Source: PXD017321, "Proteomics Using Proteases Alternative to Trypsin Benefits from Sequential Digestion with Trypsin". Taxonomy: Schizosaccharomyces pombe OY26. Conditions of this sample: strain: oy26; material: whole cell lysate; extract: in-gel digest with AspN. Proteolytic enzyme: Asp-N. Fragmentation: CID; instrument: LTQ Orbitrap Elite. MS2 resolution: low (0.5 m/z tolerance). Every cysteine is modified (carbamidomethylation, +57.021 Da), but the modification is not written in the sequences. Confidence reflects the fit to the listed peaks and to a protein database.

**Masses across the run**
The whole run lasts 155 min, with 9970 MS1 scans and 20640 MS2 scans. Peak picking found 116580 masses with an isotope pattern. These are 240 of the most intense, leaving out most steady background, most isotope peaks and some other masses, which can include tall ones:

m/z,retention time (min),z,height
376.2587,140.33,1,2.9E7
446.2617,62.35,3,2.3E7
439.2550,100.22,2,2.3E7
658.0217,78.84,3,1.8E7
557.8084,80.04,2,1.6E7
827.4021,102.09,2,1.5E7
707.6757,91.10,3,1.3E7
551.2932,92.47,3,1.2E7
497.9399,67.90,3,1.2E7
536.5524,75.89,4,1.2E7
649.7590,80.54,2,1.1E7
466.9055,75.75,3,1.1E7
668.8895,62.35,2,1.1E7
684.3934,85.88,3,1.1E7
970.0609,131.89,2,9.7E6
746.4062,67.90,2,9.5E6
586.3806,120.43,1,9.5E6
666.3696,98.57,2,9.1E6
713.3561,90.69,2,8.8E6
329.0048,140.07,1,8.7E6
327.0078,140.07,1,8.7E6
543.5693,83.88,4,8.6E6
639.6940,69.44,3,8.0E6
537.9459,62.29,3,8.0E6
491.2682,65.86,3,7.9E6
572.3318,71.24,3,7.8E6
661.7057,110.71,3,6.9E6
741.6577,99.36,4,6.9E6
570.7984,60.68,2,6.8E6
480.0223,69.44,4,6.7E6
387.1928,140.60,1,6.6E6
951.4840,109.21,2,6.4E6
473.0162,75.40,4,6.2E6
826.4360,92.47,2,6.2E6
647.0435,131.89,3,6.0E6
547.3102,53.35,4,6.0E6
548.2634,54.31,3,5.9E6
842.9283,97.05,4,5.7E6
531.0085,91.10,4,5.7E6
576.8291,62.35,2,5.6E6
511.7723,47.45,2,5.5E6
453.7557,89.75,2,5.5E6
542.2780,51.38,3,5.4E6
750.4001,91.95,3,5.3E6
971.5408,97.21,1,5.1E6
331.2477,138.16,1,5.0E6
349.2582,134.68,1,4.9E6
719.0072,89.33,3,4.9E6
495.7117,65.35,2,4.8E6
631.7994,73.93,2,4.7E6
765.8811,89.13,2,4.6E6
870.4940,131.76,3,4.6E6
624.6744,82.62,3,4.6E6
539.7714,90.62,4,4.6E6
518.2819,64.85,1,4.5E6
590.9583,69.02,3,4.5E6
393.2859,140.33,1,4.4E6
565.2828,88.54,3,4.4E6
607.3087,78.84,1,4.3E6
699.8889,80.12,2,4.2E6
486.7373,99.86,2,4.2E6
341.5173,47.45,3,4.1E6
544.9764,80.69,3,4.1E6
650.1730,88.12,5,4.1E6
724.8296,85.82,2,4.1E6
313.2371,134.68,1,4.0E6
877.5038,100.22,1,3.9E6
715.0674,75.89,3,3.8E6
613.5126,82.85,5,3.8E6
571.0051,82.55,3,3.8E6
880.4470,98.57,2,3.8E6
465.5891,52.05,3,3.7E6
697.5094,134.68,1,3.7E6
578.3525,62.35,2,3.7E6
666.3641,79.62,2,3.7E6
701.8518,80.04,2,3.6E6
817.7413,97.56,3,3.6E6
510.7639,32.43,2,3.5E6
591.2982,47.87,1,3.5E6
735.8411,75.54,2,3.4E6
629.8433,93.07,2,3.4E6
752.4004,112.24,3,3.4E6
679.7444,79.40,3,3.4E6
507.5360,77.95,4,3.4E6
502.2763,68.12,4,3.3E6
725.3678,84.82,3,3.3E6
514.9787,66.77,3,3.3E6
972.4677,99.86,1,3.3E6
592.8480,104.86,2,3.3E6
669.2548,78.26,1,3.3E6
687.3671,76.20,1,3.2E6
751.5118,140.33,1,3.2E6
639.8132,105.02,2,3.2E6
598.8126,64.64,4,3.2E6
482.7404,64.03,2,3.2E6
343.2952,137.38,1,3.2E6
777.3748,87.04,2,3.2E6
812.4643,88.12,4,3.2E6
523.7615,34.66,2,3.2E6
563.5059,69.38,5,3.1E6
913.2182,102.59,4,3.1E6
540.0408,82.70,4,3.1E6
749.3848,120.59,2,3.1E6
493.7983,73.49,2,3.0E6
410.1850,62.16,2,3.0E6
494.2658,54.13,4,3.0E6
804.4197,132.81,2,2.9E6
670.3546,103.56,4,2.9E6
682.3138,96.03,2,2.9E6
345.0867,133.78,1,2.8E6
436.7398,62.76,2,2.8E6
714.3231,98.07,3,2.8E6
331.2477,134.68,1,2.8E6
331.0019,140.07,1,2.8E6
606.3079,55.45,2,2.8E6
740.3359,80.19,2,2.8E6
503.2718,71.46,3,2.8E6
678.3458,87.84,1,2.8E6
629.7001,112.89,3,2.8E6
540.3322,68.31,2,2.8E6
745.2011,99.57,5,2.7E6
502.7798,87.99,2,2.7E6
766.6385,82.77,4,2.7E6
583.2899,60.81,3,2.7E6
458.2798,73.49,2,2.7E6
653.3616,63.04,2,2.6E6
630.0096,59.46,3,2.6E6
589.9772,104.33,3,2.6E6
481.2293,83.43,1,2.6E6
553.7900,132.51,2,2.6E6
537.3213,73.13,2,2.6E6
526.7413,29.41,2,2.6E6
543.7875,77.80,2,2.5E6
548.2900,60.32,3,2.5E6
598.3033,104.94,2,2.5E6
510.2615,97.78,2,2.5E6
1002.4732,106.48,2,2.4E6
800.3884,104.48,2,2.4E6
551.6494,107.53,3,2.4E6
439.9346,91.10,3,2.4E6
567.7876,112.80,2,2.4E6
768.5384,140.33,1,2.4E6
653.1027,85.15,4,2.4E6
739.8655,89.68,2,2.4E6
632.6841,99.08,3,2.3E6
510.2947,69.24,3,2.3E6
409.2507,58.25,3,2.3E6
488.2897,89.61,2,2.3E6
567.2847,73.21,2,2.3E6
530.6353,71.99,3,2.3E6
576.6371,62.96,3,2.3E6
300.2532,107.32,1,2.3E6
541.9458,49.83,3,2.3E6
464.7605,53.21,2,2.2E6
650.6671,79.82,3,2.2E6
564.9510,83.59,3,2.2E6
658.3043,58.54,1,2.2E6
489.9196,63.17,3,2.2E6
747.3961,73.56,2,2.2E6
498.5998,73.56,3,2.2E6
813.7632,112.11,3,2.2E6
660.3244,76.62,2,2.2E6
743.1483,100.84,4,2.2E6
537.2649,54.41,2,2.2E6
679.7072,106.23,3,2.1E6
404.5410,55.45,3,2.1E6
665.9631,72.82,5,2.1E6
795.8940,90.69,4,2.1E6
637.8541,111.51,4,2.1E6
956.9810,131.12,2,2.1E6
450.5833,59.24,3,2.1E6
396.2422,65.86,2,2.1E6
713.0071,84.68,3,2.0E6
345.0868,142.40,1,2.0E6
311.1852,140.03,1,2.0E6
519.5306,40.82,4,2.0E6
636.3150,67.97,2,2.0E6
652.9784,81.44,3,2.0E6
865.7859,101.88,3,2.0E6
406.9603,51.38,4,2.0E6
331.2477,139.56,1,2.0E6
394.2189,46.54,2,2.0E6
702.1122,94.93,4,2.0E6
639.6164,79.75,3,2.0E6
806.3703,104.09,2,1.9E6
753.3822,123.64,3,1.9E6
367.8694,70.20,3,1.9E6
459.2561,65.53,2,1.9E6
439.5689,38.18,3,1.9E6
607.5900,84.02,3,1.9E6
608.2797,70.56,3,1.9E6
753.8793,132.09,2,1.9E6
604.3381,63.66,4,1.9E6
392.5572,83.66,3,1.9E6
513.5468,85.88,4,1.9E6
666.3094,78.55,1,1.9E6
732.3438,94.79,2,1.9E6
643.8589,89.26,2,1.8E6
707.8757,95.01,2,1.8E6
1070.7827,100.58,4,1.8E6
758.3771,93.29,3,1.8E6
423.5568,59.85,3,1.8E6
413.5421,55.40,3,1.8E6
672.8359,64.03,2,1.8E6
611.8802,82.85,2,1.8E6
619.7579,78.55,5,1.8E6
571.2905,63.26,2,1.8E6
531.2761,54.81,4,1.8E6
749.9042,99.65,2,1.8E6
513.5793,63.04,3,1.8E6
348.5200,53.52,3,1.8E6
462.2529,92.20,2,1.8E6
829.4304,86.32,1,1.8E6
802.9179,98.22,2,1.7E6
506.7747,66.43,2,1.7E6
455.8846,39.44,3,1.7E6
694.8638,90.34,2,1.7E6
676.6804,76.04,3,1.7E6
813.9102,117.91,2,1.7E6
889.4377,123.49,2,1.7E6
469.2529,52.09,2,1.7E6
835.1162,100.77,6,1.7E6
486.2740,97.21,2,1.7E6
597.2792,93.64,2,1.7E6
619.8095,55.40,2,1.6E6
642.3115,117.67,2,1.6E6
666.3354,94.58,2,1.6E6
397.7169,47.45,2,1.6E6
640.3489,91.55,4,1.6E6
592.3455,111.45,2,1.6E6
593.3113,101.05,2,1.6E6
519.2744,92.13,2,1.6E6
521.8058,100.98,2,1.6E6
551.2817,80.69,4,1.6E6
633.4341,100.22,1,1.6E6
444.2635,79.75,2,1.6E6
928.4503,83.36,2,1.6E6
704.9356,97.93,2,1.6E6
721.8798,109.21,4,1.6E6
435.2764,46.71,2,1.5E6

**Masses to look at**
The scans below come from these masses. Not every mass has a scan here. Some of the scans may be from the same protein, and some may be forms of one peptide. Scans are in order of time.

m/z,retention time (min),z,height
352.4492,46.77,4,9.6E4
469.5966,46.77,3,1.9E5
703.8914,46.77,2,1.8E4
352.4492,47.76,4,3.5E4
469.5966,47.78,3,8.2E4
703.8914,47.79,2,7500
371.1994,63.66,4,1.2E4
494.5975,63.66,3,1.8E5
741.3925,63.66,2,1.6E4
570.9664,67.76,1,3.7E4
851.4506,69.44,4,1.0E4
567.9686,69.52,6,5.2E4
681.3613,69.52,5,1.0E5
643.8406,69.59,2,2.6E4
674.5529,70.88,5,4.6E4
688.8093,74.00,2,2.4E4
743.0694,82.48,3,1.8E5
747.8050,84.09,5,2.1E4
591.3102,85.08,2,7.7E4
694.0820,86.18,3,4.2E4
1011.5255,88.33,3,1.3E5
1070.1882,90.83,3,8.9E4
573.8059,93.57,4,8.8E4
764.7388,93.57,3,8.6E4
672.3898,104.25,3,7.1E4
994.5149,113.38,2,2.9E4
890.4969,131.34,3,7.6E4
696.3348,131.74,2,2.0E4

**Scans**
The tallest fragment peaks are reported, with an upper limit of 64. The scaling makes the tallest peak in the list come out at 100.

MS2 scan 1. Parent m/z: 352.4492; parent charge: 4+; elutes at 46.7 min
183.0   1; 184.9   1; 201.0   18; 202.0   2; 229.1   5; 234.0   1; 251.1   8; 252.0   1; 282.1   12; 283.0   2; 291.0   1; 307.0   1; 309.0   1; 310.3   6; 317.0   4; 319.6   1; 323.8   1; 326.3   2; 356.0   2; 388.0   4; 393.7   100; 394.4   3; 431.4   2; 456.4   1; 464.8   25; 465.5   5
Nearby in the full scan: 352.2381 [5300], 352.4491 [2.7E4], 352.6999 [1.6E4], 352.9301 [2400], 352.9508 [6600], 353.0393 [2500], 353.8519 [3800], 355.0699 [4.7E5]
Fragment assignments:
- y11³⁺, 393.7
- b2, 229.1
- a2, 201.0
- y9²⁺ or b9-H2O²⁺, 464.8
Matches: {"DILHPGKANISKN": "85%", "DILHPGKANLSKN": "15%"}

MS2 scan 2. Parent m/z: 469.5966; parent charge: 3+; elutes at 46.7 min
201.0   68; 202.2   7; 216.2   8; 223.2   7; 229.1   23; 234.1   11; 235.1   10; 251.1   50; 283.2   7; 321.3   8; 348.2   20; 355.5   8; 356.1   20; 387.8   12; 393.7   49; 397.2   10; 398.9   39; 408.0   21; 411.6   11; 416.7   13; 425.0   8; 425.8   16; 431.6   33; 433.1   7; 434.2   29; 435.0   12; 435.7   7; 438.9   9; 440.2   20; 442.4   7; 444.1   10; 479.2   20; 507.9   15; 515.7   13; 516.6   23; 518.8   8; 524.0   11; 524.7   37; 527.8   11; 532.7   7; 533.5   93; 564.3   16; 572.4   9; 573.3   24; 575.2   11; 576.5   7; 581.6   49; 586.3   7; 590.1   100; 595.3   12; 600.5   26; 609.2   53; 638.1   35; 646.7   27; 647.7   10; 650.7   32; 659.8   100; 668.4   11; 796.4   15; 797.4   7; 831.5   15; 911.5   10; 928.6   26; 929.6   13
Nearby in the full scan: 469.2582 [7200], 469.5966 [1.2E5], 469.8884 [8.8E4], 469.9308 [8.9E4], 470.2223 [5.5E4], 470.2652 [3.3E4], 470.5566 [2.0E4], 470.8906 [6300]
Fragment assignments:
- y3, 348.2
- y5, 575.2
- y7²⁺, 387.8
- y8, 831.5
- y9, 928.6
- y10²⁺, 533.5
- y10³⁺, 356.1
- y11²⁺, 590.1
- y11³⁺, 393.7
- y12²⁺, 646.7
- y12³⁺, 431.6
- b2, 229.1
- b4, 479.2
- b5, 576.5
- b12²⁺, 638.1
- a2, 201.0
- b8²⁺ or y8²⁺, 416.7
- y9 isotope, 929.6
Matches: {"DILHPGKANISKN": "85%", "DILHPGKANLSKN": "15%"}

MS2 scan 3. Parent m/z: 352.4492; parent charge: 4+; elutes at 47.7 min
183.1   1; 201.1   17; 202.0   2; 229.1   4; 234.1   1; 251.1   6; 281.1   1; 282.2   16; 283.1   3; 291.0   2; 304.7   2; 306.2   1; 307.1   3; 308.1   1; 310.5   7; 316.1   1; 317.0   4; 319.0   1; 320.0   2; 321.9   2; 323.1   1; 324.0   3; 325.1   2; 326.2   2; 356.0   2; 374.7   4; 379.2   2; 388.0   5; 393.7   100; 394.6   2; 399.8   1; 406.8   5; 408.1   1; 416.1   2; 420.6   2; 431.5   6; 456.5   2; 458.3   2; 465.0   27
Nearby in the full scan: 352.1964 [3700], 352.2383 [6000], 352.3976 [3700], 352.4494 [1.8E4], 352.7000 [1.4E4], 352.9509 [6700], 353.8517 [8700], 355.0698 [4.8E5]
Fragment assignments:
- y11³⁺, 393.7
- b2, 229.1
- a2, 201.1
- y9²⁺ or b9-H2O²⁺, 465.0
Matches: {"DILHPGKANISKN": "85%", "DILHPGKANLSKN": "15%"}

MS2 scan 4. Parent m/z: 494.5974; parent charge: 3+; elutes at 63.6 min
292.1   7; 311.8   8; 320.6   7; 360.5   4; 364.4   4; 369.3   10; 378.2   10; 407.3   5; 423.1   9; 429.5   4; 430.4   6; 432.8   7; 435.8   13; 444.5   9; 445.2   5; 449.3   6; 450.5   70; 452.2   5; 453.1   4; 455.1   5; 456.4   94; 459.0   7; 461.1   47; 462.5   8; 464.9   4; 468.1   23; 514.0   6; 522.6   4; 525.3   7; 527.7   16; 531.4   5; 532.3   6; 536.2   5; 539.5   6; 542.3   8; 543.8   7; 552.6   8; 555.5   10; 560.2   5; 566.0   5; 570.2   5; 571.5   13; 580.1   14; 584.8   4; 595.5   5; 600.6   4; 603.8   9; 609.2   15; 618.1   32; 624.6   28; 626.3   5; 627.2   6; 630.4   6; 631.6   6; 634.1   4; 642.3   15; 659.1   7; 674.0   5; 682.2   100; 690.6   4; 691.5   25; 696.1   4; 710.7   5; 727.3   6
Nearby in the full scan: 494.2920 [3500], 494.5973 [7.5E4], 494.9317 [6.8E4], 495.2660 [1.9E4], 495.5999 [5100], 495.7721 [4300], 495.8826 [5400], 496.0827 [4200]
Fragment assignments:
- y4, 542.3
- y6, 727.3
- y11³⁺, 456.4
- b5, 642.3
- b6²⁺, 378.2
- b10²⁺, 618.1
- b11²⁺, 682.2
- b6-H2O²⁺, 369.3
Matches: {"DLREKLGQMYKT": "99%"}

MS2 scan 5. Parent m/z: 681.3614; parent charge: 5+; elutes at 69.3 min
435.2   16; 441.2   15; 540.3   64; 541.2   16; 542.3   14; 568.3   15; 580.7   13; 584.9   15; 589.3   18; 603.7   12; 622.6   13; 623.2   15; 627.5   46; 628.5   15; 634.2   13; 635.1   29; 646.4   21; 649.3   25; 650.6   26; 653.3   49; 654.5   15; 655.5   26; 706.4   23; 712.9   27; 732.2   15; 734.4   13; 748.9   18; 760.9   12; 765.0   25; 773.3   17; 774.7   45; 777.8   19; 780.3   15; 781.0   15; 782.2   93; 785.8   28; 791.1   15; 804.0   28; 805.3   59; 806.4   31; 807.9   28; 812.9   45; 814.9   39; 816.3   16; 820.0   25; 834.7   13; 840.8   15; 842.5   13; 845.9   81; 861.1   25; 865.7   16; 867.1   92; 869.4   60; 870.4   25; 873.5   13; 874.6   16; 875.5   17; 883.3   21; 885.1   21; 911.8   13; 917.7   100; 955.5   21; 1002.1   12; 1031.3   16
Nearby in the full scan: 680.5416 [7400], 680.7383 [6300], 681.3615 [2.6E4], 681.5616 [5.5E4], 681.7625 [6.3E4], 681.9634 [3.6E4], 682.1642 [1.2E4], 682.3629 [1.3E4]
Fragment assignments:
- y3, 441.2
- y4, 540.3
- y5, 653.3
- y6, 782.2
- y7, 869.4
- y14²⁺, 820.0
- y17²⁺, 1002.1
- y22³⁺, 867.1
- b5, 635.1
- b7, 805.3
- b9, 1031.3
- b20³⁺, 774.7
- y4 isotope, 541.2
- y5 isotope, 654.5
- b7 isotope, 806.4
- y7 isotope, 870.4
Matches: {"DYAERAVPEQIKHKVNEKGELVSEIVRHE": "99%"}

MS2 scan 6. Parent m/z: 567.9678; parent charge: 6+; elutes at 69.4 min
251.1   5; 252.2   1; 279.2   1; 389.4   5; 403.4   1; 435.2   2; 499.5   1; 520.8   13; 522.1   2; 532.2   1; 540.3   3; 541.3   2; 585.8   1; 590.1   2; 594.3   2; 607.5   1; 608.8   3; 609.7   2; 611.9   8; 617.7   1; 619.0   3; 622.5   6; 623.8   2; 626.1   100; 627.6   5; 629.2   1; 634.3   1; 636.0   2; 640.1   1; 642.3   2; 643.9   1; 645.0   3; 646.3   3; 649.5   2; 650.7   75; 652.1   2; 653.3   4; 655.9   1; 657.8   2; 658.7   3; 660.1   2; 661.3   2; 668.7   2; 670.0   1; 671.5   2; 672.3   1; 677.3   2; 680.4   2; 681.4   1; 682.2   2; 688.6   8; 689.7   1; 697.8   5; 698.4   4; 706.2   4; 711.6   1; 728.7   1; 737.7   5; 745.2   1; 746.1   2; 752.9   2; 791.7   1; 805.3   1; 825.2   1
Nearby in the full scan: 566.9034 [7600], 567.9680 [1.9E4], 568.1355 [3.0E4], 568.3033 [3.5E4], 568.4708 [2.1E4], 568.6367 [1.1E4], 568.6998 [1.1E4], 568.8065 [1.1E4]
Fragment assignments:
- y4, 540.3
- y5, 653.3
- y12²⁺, 698.4
- b6, 706.2
- a2, 251.1
Matches: {"DYAERAVPEQIKHKVNEKGELVSEIVRHE": "90%"}

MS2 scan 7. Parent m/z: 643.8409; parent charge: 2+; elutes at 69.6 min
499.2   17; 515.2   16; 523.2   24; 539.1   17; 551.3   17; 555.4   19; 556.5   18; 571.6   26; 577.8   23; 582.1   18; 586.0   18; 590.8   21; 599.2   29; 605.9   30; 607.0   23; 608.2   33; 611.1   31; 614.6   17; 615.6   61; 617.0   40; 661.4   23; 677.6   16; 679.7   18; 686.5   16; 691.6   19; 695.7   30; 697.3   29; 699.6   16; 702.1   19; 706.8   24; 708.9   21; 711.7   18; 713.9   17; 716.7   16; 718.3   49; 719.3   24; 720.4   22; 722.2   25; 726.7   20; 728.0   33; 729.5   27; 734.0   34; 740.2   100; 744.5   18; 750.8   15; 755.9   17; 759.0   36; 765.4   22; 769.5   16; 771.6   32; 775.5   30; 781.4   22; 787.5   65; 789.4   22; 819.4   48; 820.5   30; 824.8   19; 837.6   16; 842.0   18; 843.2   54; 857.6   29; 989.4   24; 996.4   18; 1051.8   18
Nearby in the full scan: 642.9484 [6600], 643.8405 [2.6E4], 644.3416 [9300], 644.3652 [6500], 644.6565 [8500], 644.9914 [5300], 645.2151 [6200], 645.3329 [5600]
Fragment assignments:
- y6, 661.4
- y7, 718.3
- y8, 819.4
- y10, 989.4
- b10, 996.4
- b6-H2O, 551.3
- y7 isotope, 719.3
- y8 isotope, 820.5
Matches: {"PTVGLTGPLCSGK": "90%"}

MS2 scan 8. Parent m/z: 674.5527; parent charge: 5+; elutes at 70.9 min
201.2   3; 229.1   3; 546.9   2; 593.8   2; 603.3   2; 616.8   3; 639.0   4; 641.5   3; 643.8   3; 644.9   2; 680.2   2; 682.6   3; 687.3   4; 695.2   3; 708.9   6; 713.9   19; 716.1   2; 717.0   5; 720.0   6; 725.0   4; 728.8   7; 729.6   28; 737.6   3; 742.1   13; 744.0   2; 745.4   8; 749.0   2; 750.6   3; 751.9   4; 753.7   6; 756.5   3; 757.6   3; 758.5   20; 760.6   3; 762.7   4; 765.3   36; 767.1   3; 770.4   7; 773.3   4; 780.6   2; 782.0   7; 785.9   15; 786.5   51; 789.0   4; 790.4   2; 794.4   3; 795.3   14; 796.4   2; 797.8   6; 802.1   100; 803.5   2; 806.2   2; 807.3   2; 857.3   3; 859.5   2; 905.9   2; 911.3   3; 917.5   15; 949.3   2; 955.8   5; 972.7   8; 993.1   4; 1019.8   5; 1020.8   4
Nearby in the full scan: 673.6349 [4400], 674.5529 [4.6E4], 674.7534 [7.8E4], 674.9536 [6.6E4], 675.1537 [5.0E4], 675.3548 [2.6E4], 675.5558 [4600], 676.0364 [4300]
Fragment assignments:
- b2, 229.1
- a2, 201.2
Matches: {"DLLNPSHESEMRKHKLKQLVQGPRSFFM(+15.99)": "15%", "DLLNPSHESEM(+15.99)RKHKLKQLVQGPRSFFM": "15%"}

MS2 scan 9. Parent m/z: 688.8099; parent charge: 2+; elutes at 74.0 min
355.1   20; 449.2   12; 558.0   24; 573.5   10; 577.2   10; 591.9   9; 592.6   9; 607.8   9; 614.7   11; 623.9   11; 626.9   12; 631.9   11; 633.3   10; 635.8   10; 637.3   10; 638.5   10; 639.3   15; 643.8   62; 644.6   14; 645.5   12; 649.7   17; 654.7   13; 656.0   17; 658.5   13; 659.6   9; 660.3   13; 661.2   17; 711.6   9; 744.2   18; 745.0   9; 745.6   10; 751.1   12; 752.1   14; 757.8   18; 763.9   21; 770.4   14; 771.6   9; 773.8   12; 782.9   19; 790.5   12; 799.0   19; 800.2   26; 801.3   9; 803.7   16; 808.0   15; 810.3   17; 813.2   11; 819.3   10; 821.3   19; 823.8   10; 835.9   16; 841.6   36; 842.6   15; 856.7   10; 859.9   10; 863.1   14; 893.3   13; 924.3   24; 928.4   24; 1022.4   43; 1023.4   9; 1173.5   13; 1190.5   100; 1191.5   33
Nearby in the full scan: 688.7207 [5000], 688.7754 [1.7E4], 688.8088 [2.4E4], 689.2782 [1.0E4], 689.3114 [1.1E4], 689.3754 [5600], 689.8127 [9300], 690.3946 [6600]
Fragment assignments:
- y4, 355.1
- y9, 928.4
- b3, 449.2
- b4, 577.2
- b7, 893.3
- b8, 1022.4
- b10, 1190.5
- b10-NH3, 1173.5
- b8 isotope, 1023.4
- b10 isotope, 1191.5
Matches: {"DFWKDSNEPAPA": "99%"}

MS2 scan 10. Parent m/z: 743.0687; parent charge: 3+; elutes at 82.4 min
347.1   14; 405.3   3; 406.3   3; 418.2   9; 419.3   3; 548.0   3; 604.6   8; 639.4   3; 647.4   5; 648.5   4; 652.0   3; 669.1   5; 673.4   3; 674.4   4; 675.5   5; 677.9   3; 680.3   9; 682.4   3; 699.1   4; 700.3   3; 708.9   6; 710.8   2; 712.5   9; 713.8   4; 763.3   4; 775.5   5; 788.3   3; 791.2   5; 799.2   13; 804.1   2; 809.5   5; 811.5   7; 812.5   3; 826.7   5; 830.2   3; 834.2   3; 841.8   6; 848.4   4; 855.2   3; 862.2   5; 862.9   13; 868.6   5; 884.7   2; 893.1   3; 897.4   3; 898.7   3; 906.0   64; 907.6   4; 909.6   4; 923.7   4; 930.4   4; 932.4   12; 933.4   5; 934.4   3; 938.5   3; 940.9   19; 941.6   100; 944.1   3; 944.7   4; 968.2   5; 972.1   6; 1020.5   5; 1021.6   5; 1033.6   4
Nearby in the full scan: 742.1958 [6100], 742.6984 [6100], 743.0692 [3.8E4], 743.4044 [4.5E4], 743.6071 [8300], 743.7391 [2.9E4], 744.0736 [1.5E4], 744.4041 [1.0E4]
Fragment assignments:
- y4, 347.1
- y5, 418.2
- y8, 775.5
- y11, 1020.5
- b9, 909.6
- b18²⁺, 906.0
- b19²⁺, 940.9
- b22-H2O³⁺ or b22-NH3³⁺, 712.5
- b19-H2O²⁺ or b19-NH3²⁺, 932.4
- y5 isotope, 419.3
Matches: {"DAVPLKTALANLSASKTQAPSSG": "90%"}

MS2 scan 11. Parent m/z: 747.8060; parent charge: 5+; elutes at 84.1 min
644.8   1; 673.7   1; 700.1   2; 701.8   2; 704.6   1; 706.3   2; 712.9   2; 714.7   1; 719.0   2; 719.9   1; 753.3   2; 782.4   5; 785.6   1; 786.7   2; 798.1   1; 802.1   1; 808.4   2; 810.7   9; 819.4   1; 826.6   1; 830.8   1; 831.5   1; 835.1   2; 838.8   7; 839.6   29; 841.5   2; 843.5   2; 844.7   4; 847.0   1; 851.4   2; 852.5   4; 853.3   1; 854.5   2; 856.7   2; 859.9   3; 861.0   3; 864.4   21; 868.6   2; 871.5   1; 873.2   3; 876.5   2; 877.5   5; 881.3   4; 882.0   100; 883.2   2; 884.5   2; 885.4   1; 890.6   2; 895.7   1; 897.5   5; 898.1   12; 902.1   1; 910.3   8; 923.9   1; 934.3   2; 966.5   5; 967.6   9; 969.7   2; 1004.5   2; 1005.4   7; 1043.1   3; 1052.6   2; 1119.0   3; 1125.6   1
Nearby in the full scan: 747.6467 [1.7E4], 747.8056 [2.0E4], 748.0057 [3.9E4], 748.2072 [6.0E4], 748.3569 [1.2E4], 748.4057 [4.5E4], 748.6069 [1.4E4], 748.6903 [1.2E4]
Fragment assignments: no assignments
Matches: {"VLAVDLLNPSHESEMRKHKLKQLVQGPRSFFM": "90%"}

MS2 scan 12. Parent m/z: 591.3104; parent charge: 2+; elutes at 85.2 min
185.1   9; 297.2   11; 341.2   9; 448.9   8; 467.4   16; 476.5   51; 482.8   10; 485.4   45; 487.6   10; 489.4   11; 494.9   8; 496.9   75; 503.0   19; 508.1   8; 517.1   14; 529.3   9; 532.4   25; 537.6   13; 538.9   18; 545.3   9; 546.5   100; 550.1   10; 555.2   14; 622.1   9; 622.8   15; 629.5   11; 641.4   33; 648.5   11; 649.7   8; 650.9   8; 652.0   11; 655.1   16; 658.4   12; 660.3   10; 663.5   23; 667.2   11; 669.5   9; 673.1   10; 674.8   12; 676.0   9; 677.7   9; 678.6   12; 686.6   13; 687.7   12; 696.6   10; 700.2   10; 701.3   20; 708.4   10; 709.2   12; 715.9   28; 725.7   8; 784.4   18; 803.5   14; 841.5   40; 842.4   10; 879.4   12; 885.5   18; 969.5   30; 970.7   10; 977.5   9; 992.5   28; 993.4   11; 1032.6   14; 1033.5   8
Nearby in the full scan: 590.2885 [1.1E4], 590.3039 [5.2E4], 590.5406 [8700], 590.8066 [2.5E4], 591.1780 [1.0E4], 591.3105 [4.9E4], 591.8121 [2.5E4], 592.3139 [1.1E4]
Fragment assignments:
- y2, 297.2
- y6, 784.4
- y7, 841.5
- y8, 969.5
- y8²⁺, 485.4
- b3, 341.2
- b8, 885.5
- b9, 1032.6
- y7 isotope, 842.4
- y8 isotope, 970.7
- b9 isotope, 1033.5
Matches: {"LVQGPRSFFM": "99%"}

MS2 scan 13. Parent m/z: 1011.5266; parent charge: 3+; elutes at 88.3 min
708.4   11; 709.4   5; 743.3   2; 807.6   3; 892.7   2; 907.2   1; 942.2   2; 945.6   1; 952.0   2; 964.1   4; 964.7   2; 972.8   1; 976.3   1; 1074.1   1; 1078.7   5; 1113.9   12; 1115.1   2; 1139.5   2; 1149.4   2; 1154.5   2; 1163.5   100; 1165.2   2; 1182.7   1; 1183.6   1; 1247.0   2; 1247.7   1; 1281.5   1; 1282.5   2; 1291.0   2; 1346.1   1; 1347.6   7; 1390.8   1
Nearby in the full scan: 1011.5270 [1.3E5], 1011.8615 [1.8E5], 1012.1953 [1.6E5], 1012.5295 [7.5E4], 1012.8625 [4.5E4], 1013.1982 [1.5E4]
Fragment assignments:
- y7, 708.4
- y8, 807.6
- b19²⁺, 964.1
- b22²⁺, 1113.9
- b23²⁺, 1163.5
- y7 isotope, 709.4
Matches: {"DQVAAAISPRNRSLTSTSAVEAVPASISAY": "90%"}

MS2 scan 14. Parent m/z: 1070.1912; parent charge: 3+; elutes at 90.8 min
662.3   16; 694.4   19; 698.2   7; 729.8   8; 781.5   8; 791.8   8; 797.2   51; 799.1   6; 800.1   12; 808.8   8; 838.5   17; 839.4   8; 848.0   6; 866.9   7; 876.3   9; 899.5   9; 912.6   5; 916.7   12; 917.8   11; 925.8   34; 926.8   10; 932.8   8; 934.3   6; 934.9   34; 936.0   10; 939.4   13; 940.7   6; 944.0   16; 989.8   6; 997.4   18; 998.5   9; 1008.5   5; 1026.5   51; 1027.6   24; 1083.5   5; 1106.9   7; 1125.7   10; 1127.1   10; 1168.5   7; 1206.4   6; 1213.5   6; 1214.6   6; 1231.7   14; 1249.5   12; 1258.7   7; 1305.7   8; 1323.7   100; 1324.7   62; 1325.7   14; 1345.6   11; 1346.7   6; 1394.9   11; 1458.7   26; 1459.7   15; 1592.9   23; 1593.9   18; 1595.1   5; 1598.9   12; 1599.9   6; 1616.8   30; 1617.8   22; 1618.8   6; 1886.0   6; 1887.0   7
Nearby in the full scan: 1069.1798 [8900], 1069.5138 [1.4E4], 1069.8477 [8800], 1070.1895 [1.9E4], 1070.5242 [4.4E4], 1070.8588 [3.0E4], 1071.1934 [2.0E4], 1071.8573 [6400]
Fragment assignments:
- y7, 694.4
- y8, 781.5
- y9, 838.5
- y10, 939.4
- y11, 1026.5
- y12, 1125.7
- y14, 1323.7
- y14²⁺, 662.3
- y17, 1592.9
- y17²⁺, 797.2
- y19²⁺, 876.3
- y20²⁺, 932.8
- y21²⁺, 989.8
- b9, 997.4
- b11, 1231.7
- b12, 1345.6
- b13, 1458.7
- b13²⁺, 729.8
- b15, 1616.8
- b15²⁺, 808.8
- b18, 1886.0
- y11-H2O, 1008.5
- y14-H2O, 1305.7
- y19-H2O²⁺, 866.9
- b11-H2O, 1213.5
- b18-H2O²⁺ or b18-NH3²⁺, 934.9
- y15 or y28-NH3²⁺, 1394.9
- y9 isotope, 839.4
- b9 isotope, 998.5
- y11 isotope, 1027.6
- y14 isotope, 1324.7
- b12 isotope, 1346.7
- b13 isotope, 1459.7
- y17 isotope, 1593.9
- b15 isotope, 1617.8
- b18 isotope, 1887.0
Matches: {"DSNSQTHNISFNIGTPTAPTVSTGSPAVASLH": "90%"}

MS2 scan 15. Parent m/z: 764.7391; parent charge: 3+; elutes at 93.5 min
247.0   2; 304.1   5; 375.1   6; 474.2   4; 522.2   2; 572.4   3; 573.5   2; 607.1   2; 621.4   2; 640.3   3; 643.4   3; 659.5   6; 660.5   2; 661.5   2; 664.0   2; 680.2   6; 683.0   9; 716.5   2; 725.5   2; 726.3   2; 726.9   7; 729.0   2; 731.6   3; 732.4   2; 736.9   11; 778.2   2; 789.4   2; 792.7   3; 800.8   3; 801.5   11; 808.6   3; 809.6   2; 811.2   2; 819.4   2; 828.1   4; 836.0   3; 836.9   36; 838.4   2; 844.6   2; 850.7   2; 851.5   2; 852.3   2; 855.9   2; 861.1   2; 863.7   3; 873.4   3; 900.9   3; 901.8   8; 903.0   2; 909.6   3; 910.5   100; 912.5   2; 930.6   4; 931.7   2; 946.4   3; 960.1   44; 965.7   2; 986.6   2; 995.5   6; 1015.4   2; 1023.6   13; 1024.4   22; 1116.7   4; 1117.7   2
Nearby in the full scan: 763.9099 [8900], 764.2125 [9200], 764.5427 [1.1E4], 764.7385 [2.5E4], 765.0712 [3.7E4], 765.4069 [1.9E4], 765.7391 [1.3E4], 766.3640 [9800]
Fragment assignments:
- y5, 572.4
- y6, 659.5
- y9, 930.6
- y11, 1116.7
- y14²⁺, 736.9
- y16²⁺, 836.9
- y17²⁺, 910.5
- y20²⁺, 1023.6
- b3, 304.1
- b4, 375.1
- b5, 474.2
- b20²⁺, 1024.4
- y20³⁺ or b20³⁺, 683.0
- y6 isotope, 660.5
- y9 isotope, 931.7
- y11 isotope, 1117.7
Matches: {"DMGAVFAEINKGEGITSGLRKV": "99%"}

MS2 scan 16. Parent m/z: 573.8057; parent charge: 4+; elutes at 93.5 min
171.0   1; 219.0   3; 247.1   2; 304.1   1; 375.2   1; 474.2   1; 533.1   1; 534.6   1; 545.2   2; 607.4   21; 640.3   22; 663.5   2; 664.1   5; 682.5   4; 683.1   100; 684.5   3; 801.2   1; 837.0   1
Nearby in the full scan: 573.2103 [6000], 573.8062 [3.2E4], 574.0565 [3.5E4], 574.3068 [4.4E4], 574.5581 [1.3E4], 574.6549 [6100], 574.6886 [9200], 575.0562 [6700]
Fragment assignments:
- y17³⁺, 607.4
- y18³⁺, 640.3
- a2, 219.0
- y20³⁺ or b20³⁺, 683.1
Matches: {"DMGAVFAEINKGEGITSGLRKV": "90%"}

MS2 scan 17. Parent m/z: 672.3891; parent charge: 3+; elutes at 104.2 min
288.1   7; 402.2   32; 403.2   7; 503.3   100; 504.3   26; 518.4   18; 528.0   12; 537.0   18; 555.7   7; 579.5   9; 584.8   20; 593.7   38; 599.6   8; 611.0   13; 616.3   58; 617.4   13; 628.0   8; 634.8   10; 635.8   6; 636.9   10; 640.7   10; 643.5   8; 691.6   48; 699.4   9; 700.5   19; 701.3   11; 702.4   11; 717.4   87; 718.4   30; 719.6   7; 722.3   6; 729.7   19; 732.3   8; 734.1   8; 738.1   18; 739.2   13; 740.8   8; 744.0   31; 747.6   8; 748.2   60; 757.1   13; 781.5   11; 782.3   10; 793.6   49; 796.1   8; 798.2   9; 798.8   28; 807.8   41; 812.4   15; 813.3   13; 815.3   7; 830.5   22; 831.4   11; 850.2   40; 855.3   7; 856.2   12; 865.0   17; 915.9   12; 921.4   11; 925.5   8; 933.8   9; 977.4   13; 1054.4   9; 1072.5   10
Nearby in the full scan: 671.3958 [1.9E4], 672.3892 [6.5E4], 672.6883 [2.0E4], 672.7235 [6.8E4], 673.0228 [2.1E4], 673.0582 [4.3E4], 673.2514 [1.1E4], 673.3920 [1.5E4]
Fragment assignments:
- y2, 288.1
- y3, 402.2
- y4, 503.3
- y5, 616.3
- y6, 717.4
- y7, 830.5
- b9, 1072.5
- b10²⁺, 593.7
- b13²⁺, 757.1
- b14²⁺, 807.8
- y6-H2O, 699.4
- y9²⁺ or b9²⁺, 537.0
- y3 isotope, 403.2
- y4 isotope, 504.3
- y5 isotope, 617.4
- y6 isotope, 718.4
- y7 isotope, 831.4
Matches: {"EFLKPIQSELLTITNIR": "99%"}

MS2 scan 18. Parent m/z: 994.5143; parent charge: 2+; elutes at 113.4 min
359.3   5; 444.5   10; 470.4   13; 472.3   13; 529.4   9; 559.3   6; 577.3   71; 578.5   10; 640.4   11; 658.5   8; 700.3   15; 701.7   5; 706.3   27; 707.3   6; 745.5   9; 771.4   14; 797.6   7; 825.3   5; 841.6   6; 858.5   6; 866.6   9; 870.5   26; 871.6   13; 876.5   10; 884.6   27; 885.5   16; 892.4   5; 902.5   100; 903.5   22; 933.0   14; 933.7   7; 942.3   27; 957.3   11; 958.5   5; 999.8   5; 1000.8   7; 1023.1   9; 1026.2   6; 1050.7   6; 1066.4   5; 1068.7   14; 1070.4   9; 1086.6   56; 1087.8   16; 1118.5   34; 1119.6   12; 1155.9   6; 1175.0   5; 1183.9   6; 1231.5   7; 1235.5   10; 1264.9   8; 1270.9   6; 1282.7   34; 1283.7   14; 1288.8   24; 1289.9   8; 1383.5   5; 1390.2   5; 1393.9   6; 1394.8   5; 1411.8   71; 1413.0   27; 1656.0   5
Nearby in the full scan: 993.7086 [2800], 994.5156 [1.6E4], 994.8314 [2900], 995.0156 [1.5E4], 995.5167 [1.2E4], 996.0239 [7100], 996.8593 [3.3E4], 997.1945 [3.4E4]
Fragment assignments:
- y6, 577.3
- y7, 706.3
- y9, 902.5
- y11, 1118.5
- y12, 1231.5
- y13, 1288.8
- b4, 470.4
- b6, 700.3
- b8, 870.5
- b10, 1086.6
- b12, 1282.7
- b13, 1411.8
- b15, 1656.0
- b18²⁺, 942.3
- y6-H2O, 559.3
- b10-H2O, 1068.7
- b13-H2O, 1393.9
- y7 isotope, 707.3
- b8 isotope, 871.6
- y9 isotope, 903.5
- b10 isotope, 1087.8
- y11 isotope, 1119.6
- b12 isotope, 1283.7
- y13 isotope, 1289.9
Matches: {"DLLKETGLESPVEPFGGLS": "99%"}

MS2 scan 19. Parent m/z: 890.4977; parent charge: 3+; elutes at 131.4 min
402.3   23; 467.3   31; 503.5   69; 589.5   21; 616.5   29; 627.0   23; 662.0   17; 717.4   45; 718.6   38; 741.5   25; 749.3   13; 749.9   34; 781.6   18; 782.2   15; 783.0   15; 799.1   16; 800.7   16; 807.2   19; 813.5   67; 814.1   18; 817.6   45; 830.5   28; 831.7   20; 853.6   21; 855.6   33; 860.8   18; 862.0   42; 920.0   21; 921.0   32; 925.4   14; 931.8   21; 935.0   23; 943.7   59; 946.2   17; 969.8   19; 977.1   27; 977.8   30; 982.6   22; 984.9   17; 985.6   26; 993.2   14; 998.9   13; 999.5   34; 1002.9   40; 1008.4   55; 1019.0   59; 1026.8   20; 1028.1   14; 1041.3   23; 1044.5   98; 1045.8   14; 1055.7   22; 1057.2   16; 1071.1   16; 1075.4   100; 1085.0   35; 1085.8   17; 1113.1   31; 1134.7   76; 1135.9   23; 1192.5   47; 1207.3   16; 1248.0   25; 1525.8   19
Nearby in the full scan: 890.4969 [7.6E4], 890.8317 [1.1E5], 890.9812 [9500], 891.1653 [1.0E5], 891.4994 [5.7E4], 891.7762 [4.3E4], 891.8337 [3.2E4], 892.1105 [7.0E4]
Against scan 17, the neutral mass is about 654.33 Da heavier. The peaks in common include that scan's y3, y4, y5, y6 and y7. Shifted by that mass, divided by the ion's charge: that scan's b14²⁺ to 1134.7 (b20²⁺ here).
Fragment assignments:
- y3, 402.3
- y4, 503.5
- y5, 616.5
- y6, 717.4
- y7, 830.5
- y13²⁺, 749.9
- y14²⁺, 813.5
- y17²⁺, 1008.4
- b9, 1044.5
- b17²⁺, 977.1
- b18²⁺, 1028.1
- b20²⁺, 1134.7
- y8 or y16²⁺, 943.7
- y9-NH3 or y18-H2O²⁺, 1055.7
Matches: {"DSPELLEFLKPIQSELLTITNIR": "99%"}

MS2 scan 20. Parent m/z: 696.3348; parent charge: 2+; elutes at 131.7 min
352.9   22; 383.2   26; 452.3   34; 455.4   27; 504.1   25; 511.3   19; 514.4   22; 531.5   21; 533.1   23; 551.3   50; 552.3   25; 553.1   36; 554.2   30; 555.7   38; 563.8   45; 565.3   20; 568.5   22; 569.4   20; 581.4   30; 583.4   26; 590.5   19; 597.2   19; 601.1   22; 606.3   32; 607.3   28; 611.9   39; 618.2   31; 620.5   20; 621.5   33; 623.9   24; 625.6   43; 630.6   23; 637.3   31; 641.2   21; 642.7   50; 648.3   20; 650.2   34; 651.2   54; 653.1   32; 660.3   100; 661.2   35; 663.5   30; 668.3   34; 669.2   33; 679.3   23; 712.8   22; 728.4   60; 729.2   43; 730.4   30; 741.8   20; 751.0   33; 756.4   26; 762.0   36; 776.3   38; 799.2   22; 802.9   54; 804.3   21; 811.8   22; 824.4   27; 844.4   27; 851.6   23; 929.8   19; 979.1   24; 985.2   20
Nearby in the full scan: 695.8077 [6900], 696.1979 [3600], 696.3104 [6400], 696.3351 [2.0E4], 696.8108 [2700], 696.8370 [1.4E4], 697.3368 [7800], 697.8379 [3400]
Fragment assignments: no assignments
Matches: none found

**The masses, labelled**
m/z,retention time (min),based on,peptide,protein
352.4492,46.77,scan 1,DILHPGKANISKN,rps2401 (or a close relative)
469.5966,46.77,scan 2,DILHPGKANISKN,rps2401 (or a close relative)
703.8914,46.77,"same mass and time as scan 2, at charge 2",DILHPGKANISKN,rps2401 (or a close relative)
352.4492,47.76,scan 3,DILHPGKANISKN,rps2401 (or a close relative)
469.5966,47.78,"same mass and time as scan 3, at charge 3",DILHPGKANISKN,rps2401 (or a close relative)
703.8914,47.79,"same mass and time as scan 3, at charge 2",DILHPGKANISKN,rps2401 (or a close relative)
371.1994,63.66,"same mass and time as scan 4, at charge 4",DLREKLGQMYKT,rps2401
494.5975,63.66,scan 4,DLREKLGQMYKT,rps2401
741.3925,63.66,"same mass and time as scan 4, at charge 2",DLREKLGQMYKT,rps2401
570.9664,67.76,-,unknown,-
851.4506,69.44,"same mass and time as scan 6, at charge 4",DYAERAVPEQIKHKVNEKGELVSEIVRHE,cap1
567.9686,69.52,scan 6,DYAERAVPEQIKHKVNEKGELVSEIVRHE,cap1
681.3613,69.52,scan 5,DYAERAVPEQIKHKVNEKGELVSEIVRHE,cap1
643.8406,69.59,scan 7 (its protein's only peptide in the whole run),PTVGLTGPLCSGK,SPBC2G2.13c (rests on one peptide)
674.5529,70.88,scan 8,DLLNPSHESEMRKHKLKQLVQGPRSFFM(+15.99) (only a guess),"rps27, if the peptide is right"
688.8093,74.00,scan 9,DFWKDSNEPAPA,cap1
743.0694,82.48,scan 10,DAVPLKTALANLSASKTQAPSSG,cap1
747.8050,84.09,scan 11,VLAVDLLNPSHESEMRKHKLKQLVQGPRSFFM,rps27
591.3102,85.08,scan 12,LVQGPRSFFM,rps27
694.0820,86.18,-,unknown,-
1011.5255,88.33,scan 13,DQVAAAISPRNRSLTSTSAVEAVPASISAY,cap1
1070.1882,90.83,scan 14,DSNSQTHNISFNIGTPTAPTVSTGSPAVASLH,cap1
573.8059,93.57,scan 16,DMGAVFAEINKGEGITSGLRKV,cap1
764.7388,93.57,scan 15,DMGAVFAEINKGEGITSGLRKV,cap1
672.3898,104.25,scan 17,EFLKPIQSELLTITNIR,cap1
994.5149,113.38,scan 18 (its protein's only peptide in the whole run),DLLKETGLESPVEPFGGLS,SPBC1711.12 (rests on one peptide)
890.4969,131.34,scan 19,DSPELLEFLKPIQSELLTITNIR,cap1
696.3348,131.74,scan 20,unknown,-

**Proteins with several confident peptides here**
- Scans 1, 2, 3 and 4: 2 peptides of Small ribosomal subunit protein eS24A (rps2401, O13784). These scans cover residues 26-50 of its 134 residues. 1 of the peptides could also come from a close relative.
- Scans 5, 6, 9, 10, 13, 14, 15, 16, 17 and 19: 8 peptides of Adenylyl cyclase-associated protein (cap1, P36621). These scans cover residues 48-109, 161-183, 276-298, 317-328, 333-354 and 523-551 of its 551 residues.
- Scans 11 and 12: 2 peptides of Small ribosomal subunit protein eS27 (rps27, O74330). These scans cover residues 2-33 of its 83 residues. Scan 8 may belong here too.